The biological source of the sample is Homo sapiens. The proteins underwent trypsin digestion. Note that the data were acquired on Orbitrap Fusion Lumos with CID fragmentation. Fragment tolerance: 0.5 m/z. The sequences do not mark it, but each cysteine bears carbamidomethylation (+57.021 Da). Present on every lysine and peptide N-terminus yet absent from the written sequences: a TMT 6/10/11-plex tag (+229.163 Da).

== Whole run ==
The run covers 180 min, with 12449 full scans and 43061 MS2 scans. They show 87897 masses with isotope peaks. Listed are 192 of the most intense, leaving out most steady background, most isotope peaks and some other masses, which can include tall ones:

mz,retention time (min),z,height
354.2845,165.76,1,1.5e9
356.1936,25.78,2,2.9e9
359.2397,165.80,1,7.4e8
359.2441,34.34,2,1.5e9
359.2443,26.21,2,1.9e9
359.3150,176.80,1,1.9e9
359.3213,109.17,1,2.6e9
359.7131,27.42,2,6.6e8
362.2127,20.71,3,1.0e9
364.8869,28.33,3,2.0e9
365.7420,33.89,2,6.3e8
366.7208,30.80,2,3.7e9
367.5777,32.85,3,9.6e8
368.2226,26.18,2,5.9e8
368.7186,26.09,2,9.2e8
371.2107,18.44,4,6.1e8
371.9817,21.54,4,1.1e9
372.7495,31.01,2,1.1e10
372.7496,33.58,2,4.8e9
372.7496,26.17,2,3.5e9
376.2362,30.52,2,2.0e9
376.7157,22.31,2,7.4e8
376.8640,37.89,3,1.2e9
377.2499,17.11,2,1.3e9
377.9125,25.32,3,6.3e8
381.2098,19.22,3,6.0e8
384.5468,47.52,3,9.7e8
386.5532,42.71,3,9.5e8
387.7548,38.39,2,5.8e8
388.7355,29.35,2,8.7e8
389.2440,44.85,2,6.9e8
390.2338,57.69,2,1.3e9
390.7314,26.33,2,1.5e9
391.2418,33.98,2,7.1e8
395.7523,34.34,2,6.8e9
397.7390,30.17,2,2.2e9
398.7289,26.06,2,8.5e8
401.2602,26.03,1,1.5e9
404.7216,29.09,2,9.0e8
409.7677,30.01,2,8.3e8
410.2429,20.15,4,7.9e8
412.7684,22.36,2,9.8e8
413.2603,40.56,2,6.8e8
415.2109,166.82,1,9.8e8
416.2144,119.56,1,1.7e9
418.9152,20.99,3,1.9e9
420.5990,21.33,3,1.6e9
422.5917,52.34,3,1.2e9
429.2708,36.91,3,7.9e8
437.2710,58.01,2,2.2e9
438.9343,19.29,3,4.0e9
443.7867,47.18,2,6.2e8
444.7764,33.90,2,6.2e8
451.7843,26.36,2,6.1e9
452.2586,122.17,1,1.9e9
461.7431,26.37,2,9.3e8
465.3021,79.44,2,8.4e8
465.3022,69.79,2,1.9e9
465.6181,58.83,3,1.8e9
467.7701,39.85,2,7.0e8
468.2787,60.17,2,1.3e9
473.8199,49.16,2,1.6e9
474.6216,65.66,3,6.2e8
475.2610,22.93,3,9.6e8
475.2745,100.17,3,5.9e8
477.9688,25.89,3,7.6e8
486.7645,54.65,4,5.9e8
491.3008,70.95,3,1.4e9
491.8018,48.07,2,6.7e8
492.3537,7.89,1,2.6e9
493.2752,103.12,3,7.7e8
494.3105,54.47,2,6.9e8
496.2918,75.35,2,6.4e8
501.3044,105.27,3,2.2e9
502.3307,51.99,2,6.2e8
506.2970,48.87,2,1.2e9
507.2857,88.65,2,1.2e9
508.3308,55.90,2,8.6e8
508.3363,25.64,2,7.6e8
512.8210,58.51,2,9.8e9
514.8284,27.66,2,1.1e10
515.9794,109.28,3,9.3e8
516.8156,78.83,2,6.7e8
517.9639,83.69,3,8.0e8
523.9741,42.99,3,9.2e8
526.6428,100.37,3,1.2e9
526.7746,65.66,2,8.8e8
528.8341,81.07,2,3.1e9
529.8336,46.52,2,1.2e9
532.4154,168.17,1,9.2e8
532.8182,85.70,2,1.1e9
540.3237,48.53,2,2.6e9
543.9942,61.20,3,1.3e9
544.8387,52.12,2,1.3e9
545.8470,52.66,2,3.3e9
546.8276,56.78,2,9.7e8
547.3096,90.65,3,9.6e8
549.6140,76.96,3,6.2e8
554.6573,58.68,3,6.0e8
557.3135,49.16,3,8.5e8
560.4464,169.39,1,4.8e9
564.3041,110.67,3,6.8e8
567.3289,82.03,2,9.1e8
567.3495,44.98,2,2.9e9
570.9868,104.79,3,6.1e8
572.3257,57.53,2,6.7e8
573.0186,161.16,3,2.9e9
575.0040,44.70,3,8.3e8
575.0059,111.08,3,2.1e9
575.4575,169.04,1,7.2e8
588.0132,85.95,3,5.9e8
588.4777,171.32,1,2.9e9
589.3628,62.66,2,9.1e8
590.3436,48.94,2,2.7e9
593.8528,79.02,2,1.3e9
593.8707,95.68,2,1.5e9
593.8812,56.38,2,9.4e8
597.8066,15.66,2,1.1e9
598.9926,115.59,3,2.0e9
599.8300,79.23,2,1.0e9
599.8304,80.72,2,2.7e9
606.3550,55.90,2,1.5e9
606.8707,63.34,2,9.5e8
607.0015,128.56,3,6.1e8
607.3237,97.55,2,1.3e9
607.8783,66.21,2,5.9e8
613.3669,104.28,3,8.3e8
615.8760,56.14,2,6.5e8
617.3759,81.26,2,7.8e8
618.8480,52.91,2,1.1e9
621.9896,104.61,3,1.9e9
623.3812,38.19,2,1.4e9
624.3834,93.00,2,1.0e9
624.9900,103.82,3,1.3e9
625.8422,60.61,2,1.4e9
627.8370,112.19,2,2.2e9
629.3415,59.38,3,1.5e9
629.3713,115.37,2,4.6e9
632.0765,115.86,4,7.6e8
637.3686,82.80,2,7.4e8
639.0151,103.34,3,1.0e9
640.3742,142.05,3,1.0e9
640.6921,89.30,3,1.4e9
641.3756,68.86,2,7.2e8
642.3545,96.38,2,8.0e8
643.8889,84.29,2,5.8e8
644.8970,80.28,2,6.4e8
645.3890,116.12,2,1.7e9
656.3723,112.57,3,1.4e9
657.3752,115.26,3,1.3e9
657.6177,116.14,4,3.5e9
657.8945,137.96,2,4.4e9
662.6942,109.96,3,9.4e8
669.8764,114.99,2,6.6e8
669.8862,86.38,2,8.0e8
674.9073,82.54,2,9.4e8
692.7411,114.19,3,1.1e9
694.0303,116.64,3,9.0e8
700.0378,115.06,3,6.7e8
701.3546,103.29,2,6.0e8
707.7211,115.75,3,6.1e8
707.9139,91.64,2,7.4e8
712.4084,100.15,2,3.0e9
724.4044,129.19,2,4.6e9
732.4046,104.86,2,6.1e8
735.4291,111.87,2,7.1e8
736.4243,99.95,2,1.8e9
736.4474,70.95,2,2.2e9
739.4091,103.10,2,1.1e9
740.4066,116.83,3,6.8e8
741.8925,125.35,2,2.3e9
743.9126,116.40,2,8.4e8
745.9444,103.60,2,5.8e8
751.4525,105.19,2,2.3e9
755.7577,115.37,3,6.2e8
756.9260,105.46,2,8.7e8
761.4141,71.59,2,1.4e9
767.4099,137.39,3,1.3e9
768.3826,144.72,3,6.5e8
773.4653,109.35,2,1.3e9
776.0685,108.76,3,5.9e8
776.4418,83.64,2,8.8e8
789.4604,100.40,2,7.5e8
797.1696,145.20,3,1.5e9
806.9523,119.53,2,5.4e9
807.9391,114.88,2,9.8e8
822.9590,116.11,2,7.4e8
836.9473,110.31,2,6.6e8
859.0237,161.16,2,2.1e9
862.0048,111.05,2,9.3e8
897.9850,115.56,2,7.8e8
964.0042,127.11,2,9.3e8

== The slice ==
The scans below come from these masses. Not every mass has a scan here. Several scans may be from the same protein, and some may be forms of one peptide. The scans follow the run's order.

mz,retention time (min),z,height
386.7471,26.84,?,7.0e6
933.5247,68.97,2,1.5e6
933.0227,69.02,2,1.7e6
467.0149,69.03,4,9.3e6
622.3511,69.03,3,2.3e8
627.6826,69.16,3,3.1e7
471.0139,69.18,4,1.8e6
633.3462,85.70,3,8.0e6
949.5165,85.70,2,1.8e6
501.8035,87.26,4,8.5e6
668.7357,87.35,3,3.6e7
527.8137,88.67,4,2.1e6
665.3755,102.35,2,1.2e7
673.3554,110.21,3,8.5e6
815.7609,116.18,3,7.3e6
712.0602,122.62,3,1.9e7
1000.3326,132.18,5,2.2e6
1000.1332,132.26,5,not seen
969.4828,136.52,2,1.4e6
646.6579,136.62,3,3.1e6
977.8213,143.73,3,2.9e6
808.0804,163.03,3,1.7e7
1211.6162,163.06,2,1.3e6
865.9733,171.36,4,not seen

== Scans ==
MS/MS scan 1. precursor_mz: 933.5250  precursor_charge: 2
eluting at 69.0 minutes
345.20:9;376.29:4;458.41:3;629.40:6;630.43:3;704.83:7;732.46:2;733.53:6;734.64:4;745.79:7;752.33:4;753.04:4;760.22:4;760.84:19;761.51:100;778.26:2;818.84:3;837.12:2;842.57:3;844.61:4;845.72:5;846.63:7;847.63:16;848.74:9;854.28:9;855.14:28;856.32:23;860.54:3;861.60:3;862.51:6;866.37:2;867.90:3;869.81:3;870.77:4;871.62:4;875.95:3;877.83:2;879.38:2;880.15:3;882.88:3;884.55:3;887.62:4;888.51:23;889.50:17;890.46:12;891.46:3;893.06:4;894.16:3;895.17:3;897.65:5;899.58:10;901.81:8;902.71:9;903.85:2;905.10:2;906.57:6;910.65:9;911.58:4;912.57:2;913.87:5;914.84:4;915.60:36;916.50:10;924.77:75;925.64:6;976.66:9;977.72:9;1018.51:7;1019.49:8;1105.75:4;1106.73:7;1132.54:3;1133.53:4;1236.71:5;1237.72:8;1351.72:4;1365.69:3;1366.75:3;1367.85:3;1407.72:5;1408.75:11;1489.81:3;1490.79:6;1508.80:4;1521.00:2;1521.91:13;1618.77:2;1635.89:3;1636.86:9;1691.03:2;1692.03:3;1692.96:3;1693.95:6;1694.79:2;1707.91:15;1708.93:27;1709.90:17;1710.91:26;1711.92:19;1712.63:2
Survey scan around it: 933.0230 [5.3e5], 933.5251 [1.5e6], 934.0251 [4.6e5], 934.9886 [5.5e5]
Possible identities:
#1 DLGNMEENKK selected as M+1: 95%
From: CD166 antigen (ALCAM, Q13740)
Ion assignments:
m/z 345.20: b1
m/z 376.29: y1
m/z 458.41: b2
m/z 629.40: b4
m/z 630.43: b4 M+1
m/z 732.46: a5
m/z 733.53: y2
m/z 734.64: y2 M+1
m/z 847.63: y3
m/z 848.74: y3 M+1
m/z 871.62: b6-H2O
m/z 976.66: y4
m/z 1018.51: b7
m/z 1105.75: y5
m/z 1132.54: b8
m/z 1236.71: y6
m/z 1407.72: y8
m/z 1489.81: b9
m/z 1521.00: y9

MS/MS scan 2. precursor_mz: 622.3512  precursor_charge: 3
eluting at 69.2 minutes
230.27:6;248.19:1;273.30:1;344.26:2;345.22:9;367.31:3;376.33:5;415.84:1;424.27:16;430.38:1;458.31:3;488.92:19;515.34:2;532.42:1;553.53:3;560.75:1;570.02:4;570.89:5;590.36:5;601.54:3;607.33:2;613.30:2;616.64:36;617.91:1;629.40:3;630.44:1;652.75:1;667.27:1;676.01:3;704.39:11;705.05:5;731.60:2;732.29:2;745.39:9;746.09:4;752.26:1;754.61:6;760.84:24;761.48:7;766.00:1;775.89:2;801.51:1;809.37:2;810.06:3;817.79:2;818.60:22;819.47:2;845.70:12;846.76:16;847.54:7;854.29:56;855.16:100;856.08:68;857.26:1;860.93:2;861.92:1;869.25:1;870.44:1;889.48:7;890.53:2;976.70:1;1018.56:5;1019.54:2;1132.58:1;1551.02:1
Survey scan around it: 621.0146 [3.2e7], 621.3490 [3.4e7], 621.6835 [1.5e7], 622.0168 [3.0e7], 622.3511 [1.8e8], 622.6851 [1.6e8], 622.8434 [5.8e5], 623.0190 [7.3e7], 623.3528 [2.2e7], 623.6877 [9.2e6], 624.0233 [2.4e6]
Possible identities:
#1 DLGNMEENKK: 99%
From: CD166 antigen (ALCAM, Q13740)
Ion assignments:
m/z 345.22: b1
m/z 367.31: y2²⁺
m/z 376.33: y1
m/z 424.27: y3²⁺
m/z 458.31: b2
m/z 488.92: y4²⁺
m/z 553.53: y5²⁺
m/z 616.64: precursor-H2O³⁺
m/z 629.40: b4
m/z 630.44: b4 M+1
m/z 676.01: y7²⁺
m/z 704.39: y8²⁺
m/z 745.39: b9²⁺
m/z 760.84: y9²⁺
m/z 889.48: b6
m/z 890.53: b6 M+1
m/z 1018.56: b7
m/z 1019.54: b7 M+1
m/z 1132.58: b8

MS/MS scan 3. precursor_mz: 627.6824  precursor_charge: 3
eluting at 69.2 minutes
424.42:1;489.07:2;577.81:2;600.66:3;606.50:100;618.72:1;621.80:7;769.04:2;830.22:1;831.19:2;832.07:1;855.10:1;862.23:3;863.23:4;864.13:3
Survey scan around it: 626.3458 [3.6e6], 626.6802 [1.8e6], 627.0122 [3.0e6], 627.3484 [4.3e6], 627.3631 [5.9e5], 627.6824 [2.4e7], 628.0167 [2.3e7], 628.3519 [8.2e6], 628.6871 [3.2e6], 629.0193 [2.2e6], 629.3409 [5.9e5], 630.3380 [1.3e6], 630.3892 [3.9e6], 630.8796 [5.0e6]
Possible identities:
#1 DLGNM[+15.9949]EENKK: 90%
From: CD166 antigen (ALCAM, Q13740)
Ion assignments:
m/z 621.80: precursor-H2O³⁺

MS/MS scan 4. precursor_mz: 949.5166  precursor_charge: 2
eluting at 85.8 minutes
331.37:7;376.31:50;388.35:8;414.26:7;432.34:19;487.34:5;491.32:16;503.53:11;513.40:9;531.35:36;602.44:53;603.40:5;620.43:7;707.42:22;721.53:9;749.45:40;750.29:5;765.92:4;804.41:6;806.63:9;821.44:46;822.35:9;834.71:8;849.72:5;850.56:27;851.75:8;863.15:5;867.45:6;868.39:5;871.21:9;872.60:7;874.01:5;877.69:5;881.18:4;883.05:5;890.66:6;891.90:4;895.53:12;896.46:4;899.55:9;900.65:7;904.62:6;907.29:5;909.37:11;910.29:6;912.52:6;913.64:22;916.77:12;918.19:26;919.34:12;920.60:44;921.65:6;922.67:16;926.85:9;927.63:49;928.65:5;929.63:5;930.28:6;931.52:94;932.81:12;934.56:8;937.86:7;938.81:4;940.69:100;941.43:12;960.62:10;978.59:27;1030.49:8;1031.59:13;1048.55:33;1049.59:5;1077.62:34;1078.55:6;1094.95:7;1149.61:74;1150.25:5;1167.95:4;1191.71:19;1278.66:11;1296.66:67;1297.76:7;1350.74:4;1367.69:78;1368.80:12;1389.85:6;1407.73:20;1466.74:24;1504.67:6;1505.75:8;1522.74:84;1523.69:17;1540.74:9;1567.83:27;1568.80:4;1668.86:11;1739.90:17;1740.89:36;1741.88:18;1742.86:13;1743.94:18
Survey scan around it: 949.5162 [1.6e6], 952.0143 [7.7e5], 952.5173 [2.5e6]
Possible identities:
#1 TTVAFTQVNSEDK: 99%
From: Large ribosomal subunit protein eL8 (RPL7A, P62424)
Ion assignments:
m/z 331.37: b1
m/z 376.31: y1
m/z 414.26: b2-H2O
m/z 432.34: b2
m/z 491.32: y2
m/z 513.40: b3-H2O
m/z 531.35: b3
m/z 602.44: b4
m/z 620.43: y3
m/z 707.42: y4
m/z 721.53: a5
m/z 749.45: b5
m/z 750.29: b5 M+1
m/z 804.41: y5-NH3
m/z 821.44: y5
m/z 822.35: y5 M+1
m/z 850.56: b6
m/z 851.75: b6 M+1
m/z 920.60: y6
m/z 921.65: y6 M+1
m/z 940.69: precursor-H2O²⁺
m/z 960.62: b7-H2O
m/z 978.59: b7
m/z 1030.49: y7-H2O
m/z 1031.59: y7-NH3
m/z 1048.55: y7
m/z 1077.62: b8
m/z 1078.55: b8 M+1
m/z 1149.61: y8
m/z 1191.71: b9
m/z 1278.66: b10
m/z 1296.66: y9
m/z 1297.76: y9 M+1
m/z 1350.74: y10-NH3
m/z 1367.69: y10
m/z 1368.80: y10 M+1
m/z 1389.85: b11-H2O
m/z 1407.73: b11
m/z 1466.74: y11
m/z 1504.67: b12-H2O
m/z 1505.75: b12-NH3
m/z 1522.74: b12
m/z 1523.69: b12 M+1
m/z 1567.83: y12
m/z 1568.80: y12 M+1

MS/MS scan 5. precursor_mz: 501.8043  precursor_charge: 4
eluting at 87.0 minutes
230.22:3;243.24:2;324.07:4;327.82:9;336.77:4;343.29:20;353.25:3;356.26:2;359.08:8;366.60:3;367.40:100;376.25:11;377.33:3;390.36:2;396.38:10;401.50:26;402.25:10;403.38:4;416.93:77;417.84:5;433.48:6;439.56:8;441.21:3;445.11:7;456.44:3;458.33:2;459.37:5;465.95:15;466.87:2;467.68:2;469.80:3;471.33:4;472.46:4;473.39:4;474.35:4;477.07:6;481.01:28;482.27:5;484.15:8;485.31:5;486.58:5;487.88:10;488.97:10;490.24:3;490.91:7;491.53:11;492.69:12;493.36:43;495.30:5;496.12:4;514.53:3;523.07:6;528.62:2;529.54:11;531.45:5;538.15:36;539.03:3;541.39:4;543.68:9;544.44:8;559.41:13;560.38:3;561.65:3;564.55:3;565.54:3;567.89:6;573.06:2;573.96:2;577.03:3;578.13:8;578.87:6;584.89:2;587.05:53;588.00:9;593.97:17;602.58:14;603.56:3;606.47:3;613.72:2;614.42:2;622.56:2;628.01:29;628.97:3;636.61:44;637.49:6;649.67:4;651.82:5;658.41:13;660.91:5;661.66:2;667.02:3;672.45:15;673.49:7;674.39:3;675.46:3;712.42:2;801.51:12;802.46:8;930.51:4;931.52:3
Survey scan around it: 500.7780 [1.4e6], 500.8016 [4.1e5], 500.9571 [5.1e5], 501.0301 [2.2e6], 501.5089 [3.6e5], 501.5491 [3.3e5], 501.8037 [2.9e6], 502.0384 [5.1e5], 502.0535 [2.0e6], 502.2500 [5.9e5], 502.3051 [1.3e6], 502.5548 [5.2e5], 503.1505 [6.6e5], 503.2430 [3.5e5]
Possible identities:
#1 DLTLEENQVKK: 99%
From: Structural maintenance of chromosomes protein 1A (SMC1A, Q14683)
Ion assignments:
m/z 367.40: y2²⁺
m/z 376.25: y1
m/z 377.33: y1 M+1
m/z 401.50: b5²⁺
m/z 416.93: y3²⁺
m/z 458.33: b2
m/z 465.95: b6²⁺
m/z 481.01: y4²⁺
m/z 538.15: y5²⁺
m/z 559.41: b3
m/z 560.38: b3 M+1
m/z 578.13: b8-H2O²⁺
m/z 587.05: b8²⁺
m/z 602.58: y6²⁺
m/z 636.61: b9²⁺
m/z 672.45: b4
m/z 673.49: b4 M+1
m/z 801.51: b5
m/z 802.46: b5 M+1
m/z 930.51: b6
m/z 931.52: b6 M+1

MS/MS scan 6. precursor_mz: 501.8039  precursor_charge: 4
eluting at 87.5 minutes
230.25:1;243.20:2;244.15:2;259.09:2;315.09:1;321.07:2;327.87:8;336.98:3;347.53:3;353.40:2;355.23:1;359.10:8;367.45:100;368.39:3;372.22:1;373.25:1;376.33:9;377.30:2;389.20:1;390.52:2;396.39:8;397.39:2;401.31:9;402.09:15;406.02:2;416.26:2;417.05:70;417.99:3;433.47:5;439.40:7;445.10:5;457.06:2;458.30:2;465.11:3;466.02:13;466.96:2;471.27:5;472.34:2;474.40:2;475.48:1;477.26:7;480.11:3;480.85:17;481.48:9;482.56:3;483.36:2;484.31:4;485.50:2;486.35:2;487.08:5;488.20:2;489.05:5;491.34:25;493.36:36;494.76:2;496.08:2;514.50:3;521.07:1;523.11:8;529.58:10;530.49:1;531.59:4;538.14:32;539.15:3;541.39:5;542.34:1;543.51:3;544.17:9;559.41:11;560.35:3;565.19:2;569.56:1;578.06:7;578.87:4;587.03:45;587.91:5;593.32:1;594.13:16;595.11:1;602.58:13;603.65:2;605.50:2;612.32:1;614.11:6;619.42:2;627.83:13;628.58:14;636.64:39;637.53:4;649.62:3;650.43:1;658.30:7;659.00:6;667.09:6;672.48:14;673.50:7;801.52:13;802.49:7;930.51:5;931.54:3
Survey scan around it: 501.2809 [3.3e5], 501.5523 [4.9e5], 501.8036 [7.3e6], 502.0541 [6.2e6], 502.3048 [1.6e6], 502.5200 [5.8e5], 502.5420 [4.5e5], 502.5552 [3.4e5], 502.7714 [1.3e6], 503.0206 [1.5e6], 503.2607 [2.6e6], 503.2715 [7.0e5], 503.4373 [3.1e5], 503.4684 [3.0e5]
Same precursor as scan 5. Recurring here: scan 5's b8²⁺, b9²⁺, y1, y2²⁺, y3²⁺, y4²⁺, y5²⁺ and y6²⁺.
Possible identities:
#1 DLTLEENQVKK: 99%
From: Structural maintenance of chromosomes protein 1A (SMC1A, Q14683)
Ion assignments:
m/z 359.10: y5³⁺ or y1-NH3
m/z 367.45: y2²⁺
m/z 376.33: y1
m/z 377.30: y1 M+1
m/z 401.31: b5²⁺
m/z 402.09: y6³⁺
m/z 417.05: y3²⁺
m/z 458.30: b2
m/z 466.02: b6²⁺
m/z 480.85: y4²⁺
m/z 538.14: y5²⁺
m/z 541.39: b3-H2O
m/z 542.34: b3-H2O M+1
m/z 559.41: b3
m/z 560.35: b3 M+1
m/z 587.03: b8²⁺
m/z 602.58: y6²⁺
m/z 636.64: b9²⁺
m/z 667.09: y7²⁺
m/z 672.48: b4
m/z 673.50: b4 M+1
m/z 801.52: b5
m/z 802.49: b5 M+1
m/z 930.51: b6
m/z 931.54: b6 M+1

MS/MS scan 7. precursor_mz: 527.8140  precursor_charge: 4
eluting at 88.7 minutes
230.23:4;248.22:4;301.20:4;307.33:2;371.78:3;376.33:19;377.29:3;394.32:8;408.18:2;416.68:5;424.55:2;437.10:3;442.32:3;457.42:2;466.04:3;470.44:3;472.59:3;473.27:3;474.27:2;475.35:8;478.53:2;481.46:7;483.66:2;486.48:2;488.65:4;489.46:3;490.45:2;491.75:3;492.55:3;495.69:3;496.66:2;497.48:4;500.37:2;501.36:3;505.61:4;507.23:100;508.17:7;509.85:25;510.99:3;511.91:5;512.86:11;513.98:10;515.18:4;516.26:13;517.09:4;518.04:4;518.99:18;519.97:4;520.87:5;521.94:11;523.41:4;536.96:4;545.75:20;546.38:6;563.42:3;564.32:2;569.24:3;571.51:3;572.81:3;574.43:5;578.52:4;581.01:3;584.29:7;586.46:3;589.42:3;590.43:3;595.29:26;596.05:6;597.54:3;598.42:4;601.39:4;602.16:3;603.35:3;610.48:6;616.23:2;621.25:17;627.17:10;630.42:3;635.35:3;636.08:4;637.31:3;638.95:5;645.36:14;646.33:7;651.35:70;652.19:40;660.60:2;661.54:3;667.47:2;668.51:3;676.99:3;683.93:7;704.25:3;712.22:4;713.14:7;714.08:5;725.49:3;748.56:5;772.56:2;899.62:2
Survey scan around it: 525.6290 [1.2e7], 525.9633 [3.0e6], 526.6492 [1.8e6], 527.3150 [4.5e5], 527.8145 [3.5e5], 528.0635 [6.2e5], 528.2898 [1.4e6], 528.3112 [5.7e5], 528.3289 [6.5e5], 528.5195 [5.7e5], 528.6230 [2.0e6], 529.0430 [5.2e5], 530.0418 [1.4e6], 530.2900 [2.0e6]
Possible identities:
#1 NIREFEEEKVK: 99%
From: Structural maintenance of chromosomes protein 1A (SMC1A, Q14683)
Ion assignments:
m/z 376.33: y1
m/z 377.29: y1 M+1
m/z 475.35: y2
m/z 509.85: b6²⁺
m/z 595.29: b3-H2O

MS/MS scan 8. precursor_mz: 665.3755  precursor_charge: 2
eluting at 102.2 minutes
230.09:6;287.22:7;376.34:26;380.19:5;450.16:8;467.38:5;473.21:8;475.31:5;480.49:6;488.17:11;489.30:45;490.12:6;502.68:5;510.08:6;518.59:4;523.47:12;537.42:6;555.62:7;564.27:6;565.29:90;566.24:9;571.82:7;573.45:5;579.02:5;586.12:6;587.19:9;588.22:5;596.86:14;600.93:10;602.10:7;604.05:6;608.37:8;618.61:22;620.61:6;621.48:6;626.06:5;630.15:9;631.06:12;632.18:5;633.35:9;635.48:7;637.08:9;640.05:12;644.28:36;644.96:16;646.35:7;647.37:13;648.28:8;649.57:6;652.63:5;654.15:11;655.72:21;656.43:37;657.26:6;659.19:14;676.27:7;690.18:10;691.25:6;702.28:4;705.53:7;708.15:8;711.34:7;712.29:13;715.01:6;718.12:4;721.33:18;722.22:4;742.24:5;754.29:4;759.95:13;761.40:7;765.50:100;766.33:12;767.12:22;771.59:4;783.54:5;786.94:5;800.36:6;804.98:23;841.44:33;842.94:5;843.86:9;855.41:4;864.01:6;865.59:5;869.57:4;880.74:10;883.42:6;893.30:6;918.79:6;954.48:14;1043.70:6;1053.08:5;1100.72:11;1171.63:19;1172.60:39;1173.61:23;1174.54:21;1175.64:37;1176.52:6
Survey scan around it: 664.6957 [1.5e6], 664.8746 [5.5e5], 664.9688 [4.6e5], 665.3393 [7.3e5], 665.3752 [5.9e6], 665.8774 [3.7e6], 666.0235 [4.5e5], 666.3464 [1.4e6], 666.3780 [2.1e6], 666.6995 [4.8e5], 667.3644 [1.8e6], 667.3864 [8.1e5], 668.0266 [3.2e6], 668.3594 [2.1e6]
Possible identities:
#1 GYDFEIK: 99%
From: Kinetochore protein NDC80 homolog (NDC80, O14777)
Ion assignments:
m/z 287.22: b1
m/z 376.34: y1
m/z 489.30: y2
m/z 490.12: y2 M+1
m/z 565.29: b3
m/z 566.24: b3 M+1
m/z 656.43: precursor-H2O²⁺
m/z 712.29: b4
m/z 765.50: y4
m/z 766.33: y4 M+1
m/z 841.44: b5
m/z 954.48: b6

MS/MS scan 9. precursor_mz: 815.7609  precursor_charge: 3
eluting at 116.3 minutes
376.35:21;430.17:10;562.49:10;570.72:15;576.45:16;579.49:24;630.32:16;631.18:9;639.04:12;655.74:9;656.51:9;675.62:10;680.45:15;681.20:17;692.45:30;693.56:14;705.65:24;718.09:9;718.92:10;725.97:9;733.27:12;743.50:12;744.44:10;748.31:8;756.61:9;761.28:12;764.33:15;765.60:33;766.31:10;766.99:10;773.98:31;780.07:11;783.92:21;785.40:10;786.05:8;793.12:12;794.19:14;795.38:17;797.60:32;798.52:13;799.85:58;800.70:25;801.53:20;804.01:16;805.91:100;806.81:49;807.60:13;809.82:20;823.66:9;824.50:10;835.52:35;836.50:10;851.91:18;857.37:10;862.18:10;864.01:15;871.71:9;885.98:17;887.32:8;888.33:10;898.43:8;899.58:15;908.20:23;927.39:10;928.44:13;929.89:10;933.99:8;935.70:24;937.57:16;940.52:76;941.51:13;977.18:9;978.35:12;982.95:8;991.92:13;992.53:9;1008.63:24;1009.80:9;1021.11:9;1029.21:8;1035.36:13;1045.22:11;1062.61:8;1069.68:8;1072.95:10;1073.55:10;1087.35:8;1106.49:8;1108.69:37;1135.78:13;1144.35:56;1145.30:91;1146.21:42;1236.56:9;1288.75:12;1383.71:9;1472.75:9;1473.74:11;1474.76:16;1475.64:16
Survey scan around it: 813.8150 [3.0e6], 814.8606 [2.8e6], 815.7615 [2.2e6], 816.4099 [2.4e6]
Possible identities:
#1 AESLIGVYPEQGDCVISK, carrying a sodium ion in place of a proton (+21.982 Da) at an undetermined site: 90%
From: Structural maintenance of chromosomes protein 1A (SMC1A, Q14683)
Ion assignments:
m/z 376.35: y1
m/z 430.17: b2
m/z 576.45: y3
m/z 630.32: b4
m/z 631.18: b4 M+1
m/z 675.62: y4
m/z 692.45: y10²⁺
m/z 743.50: b5
m/z 773.98: y11²⁺
m/z 805.91: b13²⁺
m/z 823.66: y12²⁺
m/z 835.52: y5
m/z 836.50: y5 M+1
m/z 851.91: y13²⁺
m/z 885.98: b14²⁺
m/z 899.58: b7
m/z 935.70: b15²⁺
m/z 1008.63: y16²⁺
m/z 1062.61: b8
m/z 1288.75: b10
m/z 1383.71: y10
m/z 1473.74: b12

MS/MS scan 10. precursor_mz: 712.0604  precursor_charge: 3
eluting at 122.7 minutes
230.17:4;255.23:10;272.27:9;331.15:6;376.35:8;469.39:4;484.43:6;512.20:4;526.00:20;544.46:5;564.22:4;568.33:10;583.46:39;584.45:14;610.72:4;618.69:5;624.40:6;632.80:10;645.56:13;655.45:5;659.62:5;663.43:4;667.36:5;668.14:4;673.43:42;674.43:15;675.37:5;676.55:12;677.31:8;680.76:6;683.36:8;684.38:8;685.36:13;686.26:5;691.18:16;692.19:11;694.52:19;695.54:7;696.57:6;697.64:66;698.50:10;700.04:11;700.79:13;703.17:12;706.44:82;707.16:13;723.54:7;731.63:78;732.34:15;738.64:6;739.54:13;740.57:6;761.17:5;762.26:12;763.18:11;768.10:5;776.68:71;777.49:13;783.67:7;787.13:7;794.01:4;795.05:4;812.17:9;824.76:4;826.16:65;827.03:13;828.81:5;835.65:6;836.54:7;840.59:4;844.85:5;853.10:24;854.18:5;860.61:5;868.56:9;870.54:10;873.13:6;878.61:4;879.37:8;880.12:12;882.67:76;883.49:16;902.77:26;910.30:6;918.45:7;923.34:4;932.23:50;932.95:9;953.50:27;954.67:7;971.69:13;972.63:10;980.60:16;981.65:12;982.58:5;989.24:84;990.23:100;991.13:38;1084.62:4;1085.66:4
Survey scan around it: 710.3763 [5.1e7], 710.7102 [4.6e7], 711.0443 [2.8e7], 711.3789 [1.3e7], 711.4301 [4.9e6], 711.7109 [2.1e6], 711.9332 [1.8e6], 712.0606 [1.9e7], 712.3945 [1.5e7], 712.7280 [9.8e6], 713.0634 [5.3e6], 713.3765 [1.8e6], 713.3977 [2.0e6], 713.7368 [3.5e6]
Possible identities: unknown

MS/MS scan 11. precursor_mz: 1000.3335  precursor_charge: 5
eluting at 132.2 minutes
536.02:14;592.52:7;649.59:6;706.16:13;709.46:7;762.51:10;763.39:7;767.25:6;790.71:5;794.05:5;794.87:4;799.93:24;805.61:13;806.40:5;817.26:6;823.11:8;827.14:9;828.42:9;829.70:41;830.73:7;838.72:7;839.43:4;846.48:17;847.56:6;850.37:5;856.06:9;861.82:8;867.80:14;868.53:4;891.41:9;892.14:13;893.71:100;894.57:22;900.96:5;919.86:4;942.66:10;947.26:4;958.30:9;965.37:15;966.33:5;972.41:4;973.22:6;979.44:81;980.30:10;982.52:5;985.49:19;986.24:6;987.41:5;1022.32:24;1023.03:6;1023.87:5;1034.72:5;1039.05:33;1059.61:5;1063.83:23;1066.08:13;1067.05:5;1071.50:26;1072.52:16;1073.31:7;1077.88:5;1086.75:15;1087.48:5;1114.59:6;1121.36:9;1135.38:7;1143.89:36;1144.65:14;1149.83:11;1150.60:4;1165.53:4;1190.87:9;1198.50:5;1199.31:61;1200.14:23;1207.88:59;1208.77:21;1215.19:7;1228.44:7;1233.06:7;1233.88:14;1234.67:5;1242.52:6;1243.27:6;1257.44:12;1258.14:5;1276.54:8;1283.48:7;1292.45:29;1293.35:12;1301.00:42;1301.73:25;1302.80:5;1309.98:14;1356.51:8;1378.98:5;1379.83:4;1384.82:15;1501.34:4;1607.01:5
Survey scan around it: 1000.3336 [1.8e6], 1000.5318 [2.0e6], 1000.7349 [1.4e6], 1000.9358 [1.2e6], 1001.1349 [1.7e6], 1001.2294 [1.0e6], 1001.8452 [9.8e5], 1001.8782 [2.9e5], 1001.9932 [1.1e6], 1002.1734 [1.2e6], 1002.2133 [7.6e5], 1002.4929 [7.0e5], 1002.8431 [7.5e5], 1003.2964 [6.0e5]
Possible identities:
#1 VTVESTPDLEKQPNEN[+0.9840]GVSVQNENFEEIINLPIGSKPSR selected as M+1: 65%
#2 VTVESTPDLEKQPN[+0.9840]ENGVSVQNENFEEIINLPIGSKPSR selected as M+1: 15%
#3 VTVESTPDLEKQ[+0.9840]PNENGVSVQNENFEEIINLPIGSKPSR selected as M+1: 5%
#4 another sequence or form: 15%
From: Ensconsin (MAP7, Q14244)
Ion assignments under the best match:
m/z 536.02: y8²⁺
m/z 706.16: y11²⁺
m/z 762.51: y12²⁺
m/z 805.61: y19³⁺
m/z 827.14: y13²⁺
m/z 828.42: b6-H2O
m/z 829.70: b11²⁺
m/z 846.48: b6
m/z 847.56: b6 M+1
m/z 867.80: y21³⁺
m/z 893.71: b12²⁺
m/z 965.37: y15²⁺
m/z 1022.32: y16²⁺
m/z 1039.05: y26³⁺
m/z 1063.83: b15²⁺
m/z 1071.50: y27³⁺
m/z 1086.75: y17²⁺
m/z 1121.36: b16²⁺
m/z 1143.89: y18²⁺
m/z 1149.83: b17²⁺
m/z 1199.31: b18²⁺
m/z 1207.88: y19²⁺
m/z 1233.88: b19-H2O²⁺
m/z 1257.44: y20²⁺
m/z 1292.45: b20²⁺
m/z 1301.00: y21²⁺
m/z 1356.51: b21²⁺

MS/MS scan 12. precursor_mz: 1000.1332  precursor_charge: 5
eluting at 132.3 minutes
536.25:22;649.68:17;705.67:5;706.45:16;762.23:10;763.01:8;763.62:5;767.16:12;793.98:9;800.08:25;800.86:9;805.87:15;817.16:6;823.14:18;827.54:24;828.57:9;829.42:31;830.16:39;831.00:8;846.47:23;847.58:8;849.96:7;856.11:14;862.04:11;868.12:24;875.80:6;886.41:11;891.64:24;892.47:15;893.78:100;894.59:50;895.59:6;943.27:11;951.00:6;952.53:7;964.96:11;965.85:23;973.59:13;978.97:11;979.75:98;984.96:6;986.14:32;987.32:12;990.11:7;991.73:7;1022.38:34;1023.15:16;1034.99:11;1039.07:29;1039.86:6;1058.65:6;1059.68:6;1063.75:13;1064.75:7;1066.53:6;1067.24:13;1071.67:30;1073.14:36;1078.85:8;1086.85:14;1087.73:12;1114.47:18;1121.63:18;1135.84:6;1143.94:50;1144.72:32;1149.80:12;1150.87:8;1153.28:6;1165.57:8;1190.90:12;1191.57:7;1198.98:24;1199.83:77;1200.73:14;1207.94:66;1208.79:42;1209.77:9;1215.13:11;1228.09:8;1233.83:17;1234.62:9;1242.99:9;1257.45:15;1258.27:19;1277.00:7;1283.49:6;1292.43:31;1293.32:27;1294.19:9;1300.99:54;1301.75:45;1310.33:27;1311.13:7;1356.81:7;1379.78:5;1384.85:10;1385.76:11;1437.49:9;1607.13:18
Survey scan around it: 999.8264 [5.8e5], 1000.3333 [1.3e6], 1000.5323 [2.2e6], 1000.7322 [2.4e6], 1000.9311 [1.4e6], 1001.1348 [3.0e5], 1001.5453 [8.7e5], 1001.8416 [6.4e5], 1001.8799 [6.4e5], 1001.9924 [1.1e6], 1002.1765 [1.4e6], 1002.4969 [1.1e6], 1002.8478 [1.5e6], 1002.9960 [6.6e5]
Possible identities:
#1 VTVESTPDLEKQPNEN[+0.9840]GVSVQNENFEEIINLPIGSKPSR: 30%
#2 VTVESTPDLEKQPNENGVSVQNENFEEIIN[+0.9840]LPIGSKPSR: 20%
#3 another sequence or form: 50%
The site of the modification is ambiguous.
From: Ensconsin (MAP7, Q14244), if the peptide is right
Ion assignments under the best match:
m/z 649.68: y10²⁺
m/z 829.42: b11²⁺
m/z 846.47: b6
m/z 847.58: b6 M+1
m/z 891.64: y14²⁺
m/z 893.78: b12²⁺
m/z 973.59: y7
m/z 1022.38: y16²⁺
m/z 1039.07: y26³⁺
m/z 1058.65: b8
m/z 1063.75: b15²⁺
m/z 1071.67: y27³⁺
m/z 1086.85: y17²⁺
m/z 1143.94: y18²⁺
m/z 1149.80: b17²⁺
m/z 1207.94: y19²⁺
m/z 1233.83: b19-H2O²⁺
m/z 1242.99: b19²⁺
m/z 1257.45: y20²⁺
m/z 1292.43: b20²⁺
m/z 1300.99: y21²⁺

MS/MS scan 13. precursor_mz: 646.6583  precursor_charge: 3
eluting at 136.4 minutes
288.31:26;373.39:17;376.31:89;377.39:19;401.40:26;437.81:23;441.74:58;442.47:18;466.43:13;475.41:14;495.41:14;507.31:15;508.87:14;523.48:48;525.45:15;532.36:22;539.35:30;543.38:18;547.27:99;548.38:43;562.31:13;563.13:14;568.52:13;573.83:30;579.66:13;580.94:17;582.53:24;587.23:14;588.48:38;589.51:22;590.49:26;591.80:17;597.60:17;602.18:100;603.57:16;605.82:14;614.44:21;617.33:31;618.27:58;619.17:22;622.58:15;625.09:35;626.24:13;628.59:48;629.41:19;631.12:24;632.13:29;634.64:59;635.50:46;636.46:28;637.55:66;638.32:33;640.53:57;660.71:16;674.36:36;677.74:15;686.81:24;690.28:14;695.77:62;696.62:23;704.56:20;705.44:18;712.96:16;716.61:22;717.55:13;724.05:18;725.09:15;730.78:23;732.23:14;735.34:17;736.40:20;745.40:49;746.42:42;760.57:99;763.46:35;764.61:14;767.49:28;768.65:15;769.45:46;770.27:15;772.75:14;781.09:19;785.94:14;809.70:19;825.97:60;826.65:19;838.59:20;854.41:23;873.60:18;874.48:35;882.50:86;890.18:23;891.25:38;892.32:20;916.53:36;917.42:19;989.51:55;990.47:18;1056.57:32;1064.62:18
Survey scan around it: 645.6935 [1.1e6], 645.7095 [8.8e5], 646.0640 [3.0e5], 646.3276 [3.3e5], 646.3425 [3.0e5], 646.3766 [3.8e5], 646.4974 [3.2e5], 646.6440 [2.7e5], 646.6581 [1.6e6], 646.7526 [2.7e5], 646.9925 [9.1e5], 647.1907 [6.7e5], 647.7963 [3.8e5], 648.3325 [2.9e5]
Possible identities:
#1 SPEMAEDWNTFLLR: 99%
From: Transmembrane protein 248 (TMEM248, Q9NWD8)
Ion assignments:
m/z 288.31: y2
m/z 401.40: y3
m/z 475.41: y7²⁺
m/z 495.41: b7²⁺
m/z 543.38: b3
m/z 588.48: b8²⁺
m/z 597.60: y9²⁺
m/z 674.36: b4
m/z 695.77: b10²⁺
m/z 745.40: b5
m/z 760.57: b11-H2O²⁺
m/z 763.46: y6
m/z 764.61: y6 M+1
m/z 769.45: b11²⁺
m/z 825.97: b12²⁺
m/z 874.48: b6
m/z 882.50: b13²⁺
m/z 989.51: b7
m/z 990.47: b7 M+1
m/z 1064.62: y8

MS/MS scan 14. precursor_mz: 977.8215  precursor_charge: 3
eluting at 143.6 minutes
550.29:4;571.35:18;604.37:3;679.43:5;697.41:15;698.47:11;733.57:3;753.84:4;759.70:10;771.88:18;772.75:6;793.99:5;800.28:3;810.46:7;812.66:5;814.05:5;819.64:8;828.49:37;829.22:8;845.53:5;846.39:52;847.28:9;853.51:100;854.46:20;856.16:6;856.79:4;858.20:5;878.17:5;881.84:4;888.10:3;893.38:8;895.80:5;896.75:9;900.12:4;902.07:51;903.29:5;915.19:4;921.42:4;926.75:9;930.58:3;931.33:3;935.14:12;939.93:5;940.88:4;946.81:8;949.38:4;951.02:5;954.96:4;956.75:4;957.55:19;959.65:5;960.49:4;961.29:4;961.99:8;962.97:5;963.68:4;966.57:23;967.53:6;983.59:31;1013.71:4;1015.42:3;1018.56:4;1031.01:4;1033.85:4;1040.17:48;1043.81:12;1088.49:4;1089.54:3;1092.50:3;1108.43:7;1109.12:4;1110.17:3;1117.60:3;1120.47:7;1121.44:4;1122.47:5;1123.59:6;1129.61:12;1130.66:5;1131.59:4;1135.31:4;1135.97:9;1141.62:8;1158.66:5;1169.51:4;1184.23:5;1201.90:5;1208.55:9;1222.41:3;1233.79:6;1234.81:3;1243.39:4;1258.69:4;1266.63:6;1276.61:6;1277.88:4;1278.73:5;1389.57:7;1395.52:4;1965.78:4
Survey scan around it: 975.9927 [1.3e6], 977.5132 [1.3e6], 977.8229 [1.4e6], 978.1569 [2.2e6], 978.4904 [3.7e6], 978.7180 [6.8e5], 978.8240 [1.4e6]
Possible identities:
#1 CLGN[+0.9840]GNPPPEEFLFYLPGQPEGIR: 65%
#2 CLGNGN[+0.9840]PPPEEFLFYLPGQPEGIR: 20%
#3 another sequence or form: 15%
The site of the modification is ambiguous.
From: CD166 antigen (ALCAM, Q13740)
Ion assignments under the best match:
m/z 571.35: y5
m/z 771.88: b12²⁺
m/z 819.64: b13-H2O²⁺
m/z 828.49: b13²⁺
m/z 846.39: b6
m/z 847.28: b6 M+1
m/z 853.51: y8
m/z 854.46: y8 M+1
m/z 902.07: b14²⁺
m/z 966.57: y9
m/z 967.53: y9 M+1
m/z 983.59: b15²⁺
m/z 1040.17: b16²⁺
m/z 1043.81: y18²⁺
m/z 1129.61: y10
m/z 1130.66: y10 M+1
m/z 1258.69: y11-H2O
m/z 1266.63: b10
m/z 1276.61: y11

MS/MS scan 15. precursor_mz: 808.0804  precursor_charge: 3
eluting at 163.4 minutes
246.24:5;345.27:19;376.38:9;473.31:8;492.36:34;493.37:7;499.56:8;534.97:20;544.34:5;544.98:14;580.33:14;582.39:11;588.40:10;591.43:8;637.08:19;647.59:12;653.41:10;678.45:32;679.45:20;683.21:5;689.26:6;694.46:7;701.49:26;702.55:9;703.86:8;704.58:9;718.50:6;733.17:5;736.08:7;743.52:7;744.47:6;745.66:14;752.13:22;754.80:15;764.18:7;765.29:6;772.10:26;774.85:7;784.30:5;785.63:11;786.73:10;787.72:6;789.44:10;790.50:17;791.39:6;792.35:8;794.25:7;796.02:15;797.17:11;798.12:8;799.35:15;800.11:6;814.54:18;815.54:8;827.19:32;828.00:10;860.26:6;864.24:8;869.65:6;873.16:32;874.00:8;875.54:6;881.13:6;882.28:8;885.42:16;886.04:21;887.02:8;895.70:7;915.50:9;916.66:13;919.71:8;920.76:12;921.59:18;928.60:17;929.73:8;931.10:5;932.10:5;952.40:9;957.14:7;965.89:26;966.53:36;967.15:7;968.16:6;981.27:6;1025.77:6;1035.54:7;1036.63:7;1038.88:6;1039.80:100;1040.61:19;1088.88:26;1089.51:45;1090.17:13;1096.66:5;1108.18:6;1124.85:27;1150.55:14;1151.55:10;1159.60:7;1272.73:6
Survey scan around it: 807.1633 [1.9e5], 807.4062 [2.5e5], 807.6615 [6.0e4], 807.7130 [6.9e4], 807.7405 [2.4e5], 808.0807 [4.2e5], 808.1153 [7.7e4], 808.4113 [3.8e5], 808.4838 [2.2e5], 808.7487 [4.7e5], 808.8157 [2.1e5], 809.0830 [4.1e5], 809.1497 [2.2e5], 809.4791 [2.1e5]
Possible identities:
#1 ETQILNCALDDIEWFVAR: 99%
From: Epidermal growth factor receptor kinase substrate 8-like protein 2 (EPS8L2, Q9H6S3)
Ion assignments:
m/z 246.24: y2
m/z 345.27: y3
m/z 492.36: y4
m/z 493.37: y4 M+1
m/z 588.40: b3
m/z 637.08: b9²⁺
m/z 678.45: y5
m/z 694.46: b10²⁺
m/z 701.49: b4
m/z 702.55: b4 M+1
m/z 752.13: b11²⁺
m/z 789.44: y6-H2O
m/z 790.50: y6-NH3
m/z 791.39: y6-NH3 M+1
m/z 814.54: b5
m/z 815.54: b5 M+1
m/z 873.16: b13²⁺
m/z 928.60: b6
m/z 929.73: b6 M+1
m/z 965.89: b14²⁺
m/z 1035.54: y8
m/z 1039.80: b15²⁺
m/z 1089.51: b16²⁺
m/z 1124.85: b17²⁺
m/z 1150.55: y9
m/z 1151.55: y9 M+1
m/z 1159.60: b8
m/z 1272.73: b9

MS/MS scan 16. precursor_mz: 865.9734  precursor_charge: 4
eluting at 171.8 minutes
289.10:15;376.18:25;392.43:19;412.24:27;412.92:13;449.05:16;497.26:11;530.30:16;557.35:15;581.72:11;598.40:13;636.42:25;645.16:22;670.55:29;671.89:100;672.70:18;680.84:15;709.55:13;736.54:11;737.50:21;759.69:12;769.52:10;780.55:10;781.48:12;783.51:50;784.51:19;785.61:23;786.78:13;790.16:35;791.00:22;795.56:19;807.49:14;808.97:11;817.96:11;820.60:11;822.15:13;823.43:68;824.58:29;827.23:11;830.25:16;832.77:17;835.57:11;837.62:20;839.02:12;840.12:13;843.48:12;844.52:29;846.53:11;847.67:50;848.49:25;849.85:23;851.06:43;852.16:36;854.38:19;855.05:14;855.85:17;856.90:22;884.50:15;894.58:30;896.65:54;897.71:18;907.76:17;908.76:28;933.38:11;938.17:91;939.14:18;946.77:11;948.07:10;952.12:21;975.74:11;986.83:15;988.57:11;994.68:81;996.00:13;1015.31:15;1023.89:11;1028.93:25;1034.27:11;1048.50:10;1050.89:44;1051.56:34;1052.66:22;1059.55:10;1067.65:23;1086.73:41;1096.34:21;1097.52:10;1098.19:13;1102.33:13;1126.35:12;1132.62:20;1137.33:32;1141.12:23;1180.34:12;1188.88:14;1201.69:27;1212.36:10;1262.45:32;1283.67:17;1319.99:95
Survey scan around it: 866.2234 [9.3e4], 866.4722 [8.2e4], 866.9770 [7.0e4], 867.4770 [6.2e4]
Possible identities: unassigned

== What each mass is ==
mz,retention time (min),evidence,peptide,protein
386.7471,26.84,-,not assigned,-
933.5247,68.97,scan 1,DLGNMEENKK selected as M+1,ALCAM
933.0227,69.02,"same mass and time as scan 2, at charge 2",DLGNMEENKK,ALCAM
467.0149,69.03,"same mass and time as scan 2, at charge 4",DLGNMEENKK,ALCAM
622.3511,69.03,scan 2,DLGNMEENKK,ALCAM
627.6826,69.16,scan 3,DLGNM[+15.9949]EENKK,ALCAM
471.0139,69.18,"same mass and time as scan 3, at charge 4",DLGNM[+15.9949]EENKK,ALCAM
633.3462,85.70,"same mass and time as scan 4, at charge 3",TTVAFTQVNSEDK,RPL7A
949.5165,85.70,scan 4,TTVAFTQVNSEDK,RPL7A
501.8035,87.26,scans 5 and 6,DLTLEENQVKK,SMC1A
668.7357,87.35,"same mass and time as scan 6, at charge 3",DLTLEENQVKK,SMC1A
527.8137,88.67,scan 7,NIREFEEEKVK,SMC1A
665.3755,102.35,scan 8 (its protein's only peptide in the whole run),GYDFEIK,NDC80 (rests on one peptide)
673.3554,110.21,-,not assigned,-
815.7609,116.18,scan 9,"AESLIGVYPEQGDCVISK, carrying a sodium ion in place of a proton (+21.982 Da) at an undetermined site",SMC1A
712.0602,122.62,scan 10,not assigned,-
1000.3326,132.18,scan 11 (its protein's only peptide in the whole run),VTVESTPDLEKQPNEN[+0.9840]GVSVQNENFEEIINLPIGSKPSR selected as M+1 (uncertain),MAP7 (rests on one peptide)
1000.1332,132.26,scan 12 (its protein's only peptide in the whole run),VTVESTPDLEKQPNEN[+0.9840]GVSVQNENFEEIINLPIGSKPSR (only a guess),"MAP7, if the peptide is right (rests on one peptide)"
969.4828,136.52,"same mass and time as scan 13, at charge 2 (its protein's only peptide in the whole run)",SPEMAEDWNTFLLR,TMEM248 (rests on one peptide)
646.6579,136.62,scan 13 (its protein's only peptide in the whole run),SPEMAEDWNTFLLR,TMEM248 (rests on one peptide)
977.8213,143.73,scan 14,CLGN[+0.9840]GNPPPEEFLFYLPGQPEGIR (site uncertain),ALCAM
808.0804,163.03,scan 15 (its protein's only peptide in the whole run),ETQILNCALDDIEWFVAR,EPS8L2 (rests on one peptide)
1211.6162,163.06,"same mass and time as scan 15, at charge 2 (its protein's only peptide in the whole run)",ETQILNCALDDIEWFVAR,EPS8L2 (rests on one peptide)
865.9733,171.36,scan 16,not assigned,-

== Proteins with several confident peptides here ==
- Scans 1, 2, 3 and 14: 2 peptides of CD166 antigen (ALCAM, Q13740). These scans cover residues 270-293 and 564-573 of its 583 residues.
- Scans 5, 6, 7 and 9: 3 peptides of Structural maintenance of chromosomes protein 1A (SMC1A, Q14683). These scans cover residues 364-374, 788-798 and 1197-1214 of its 1233 residues.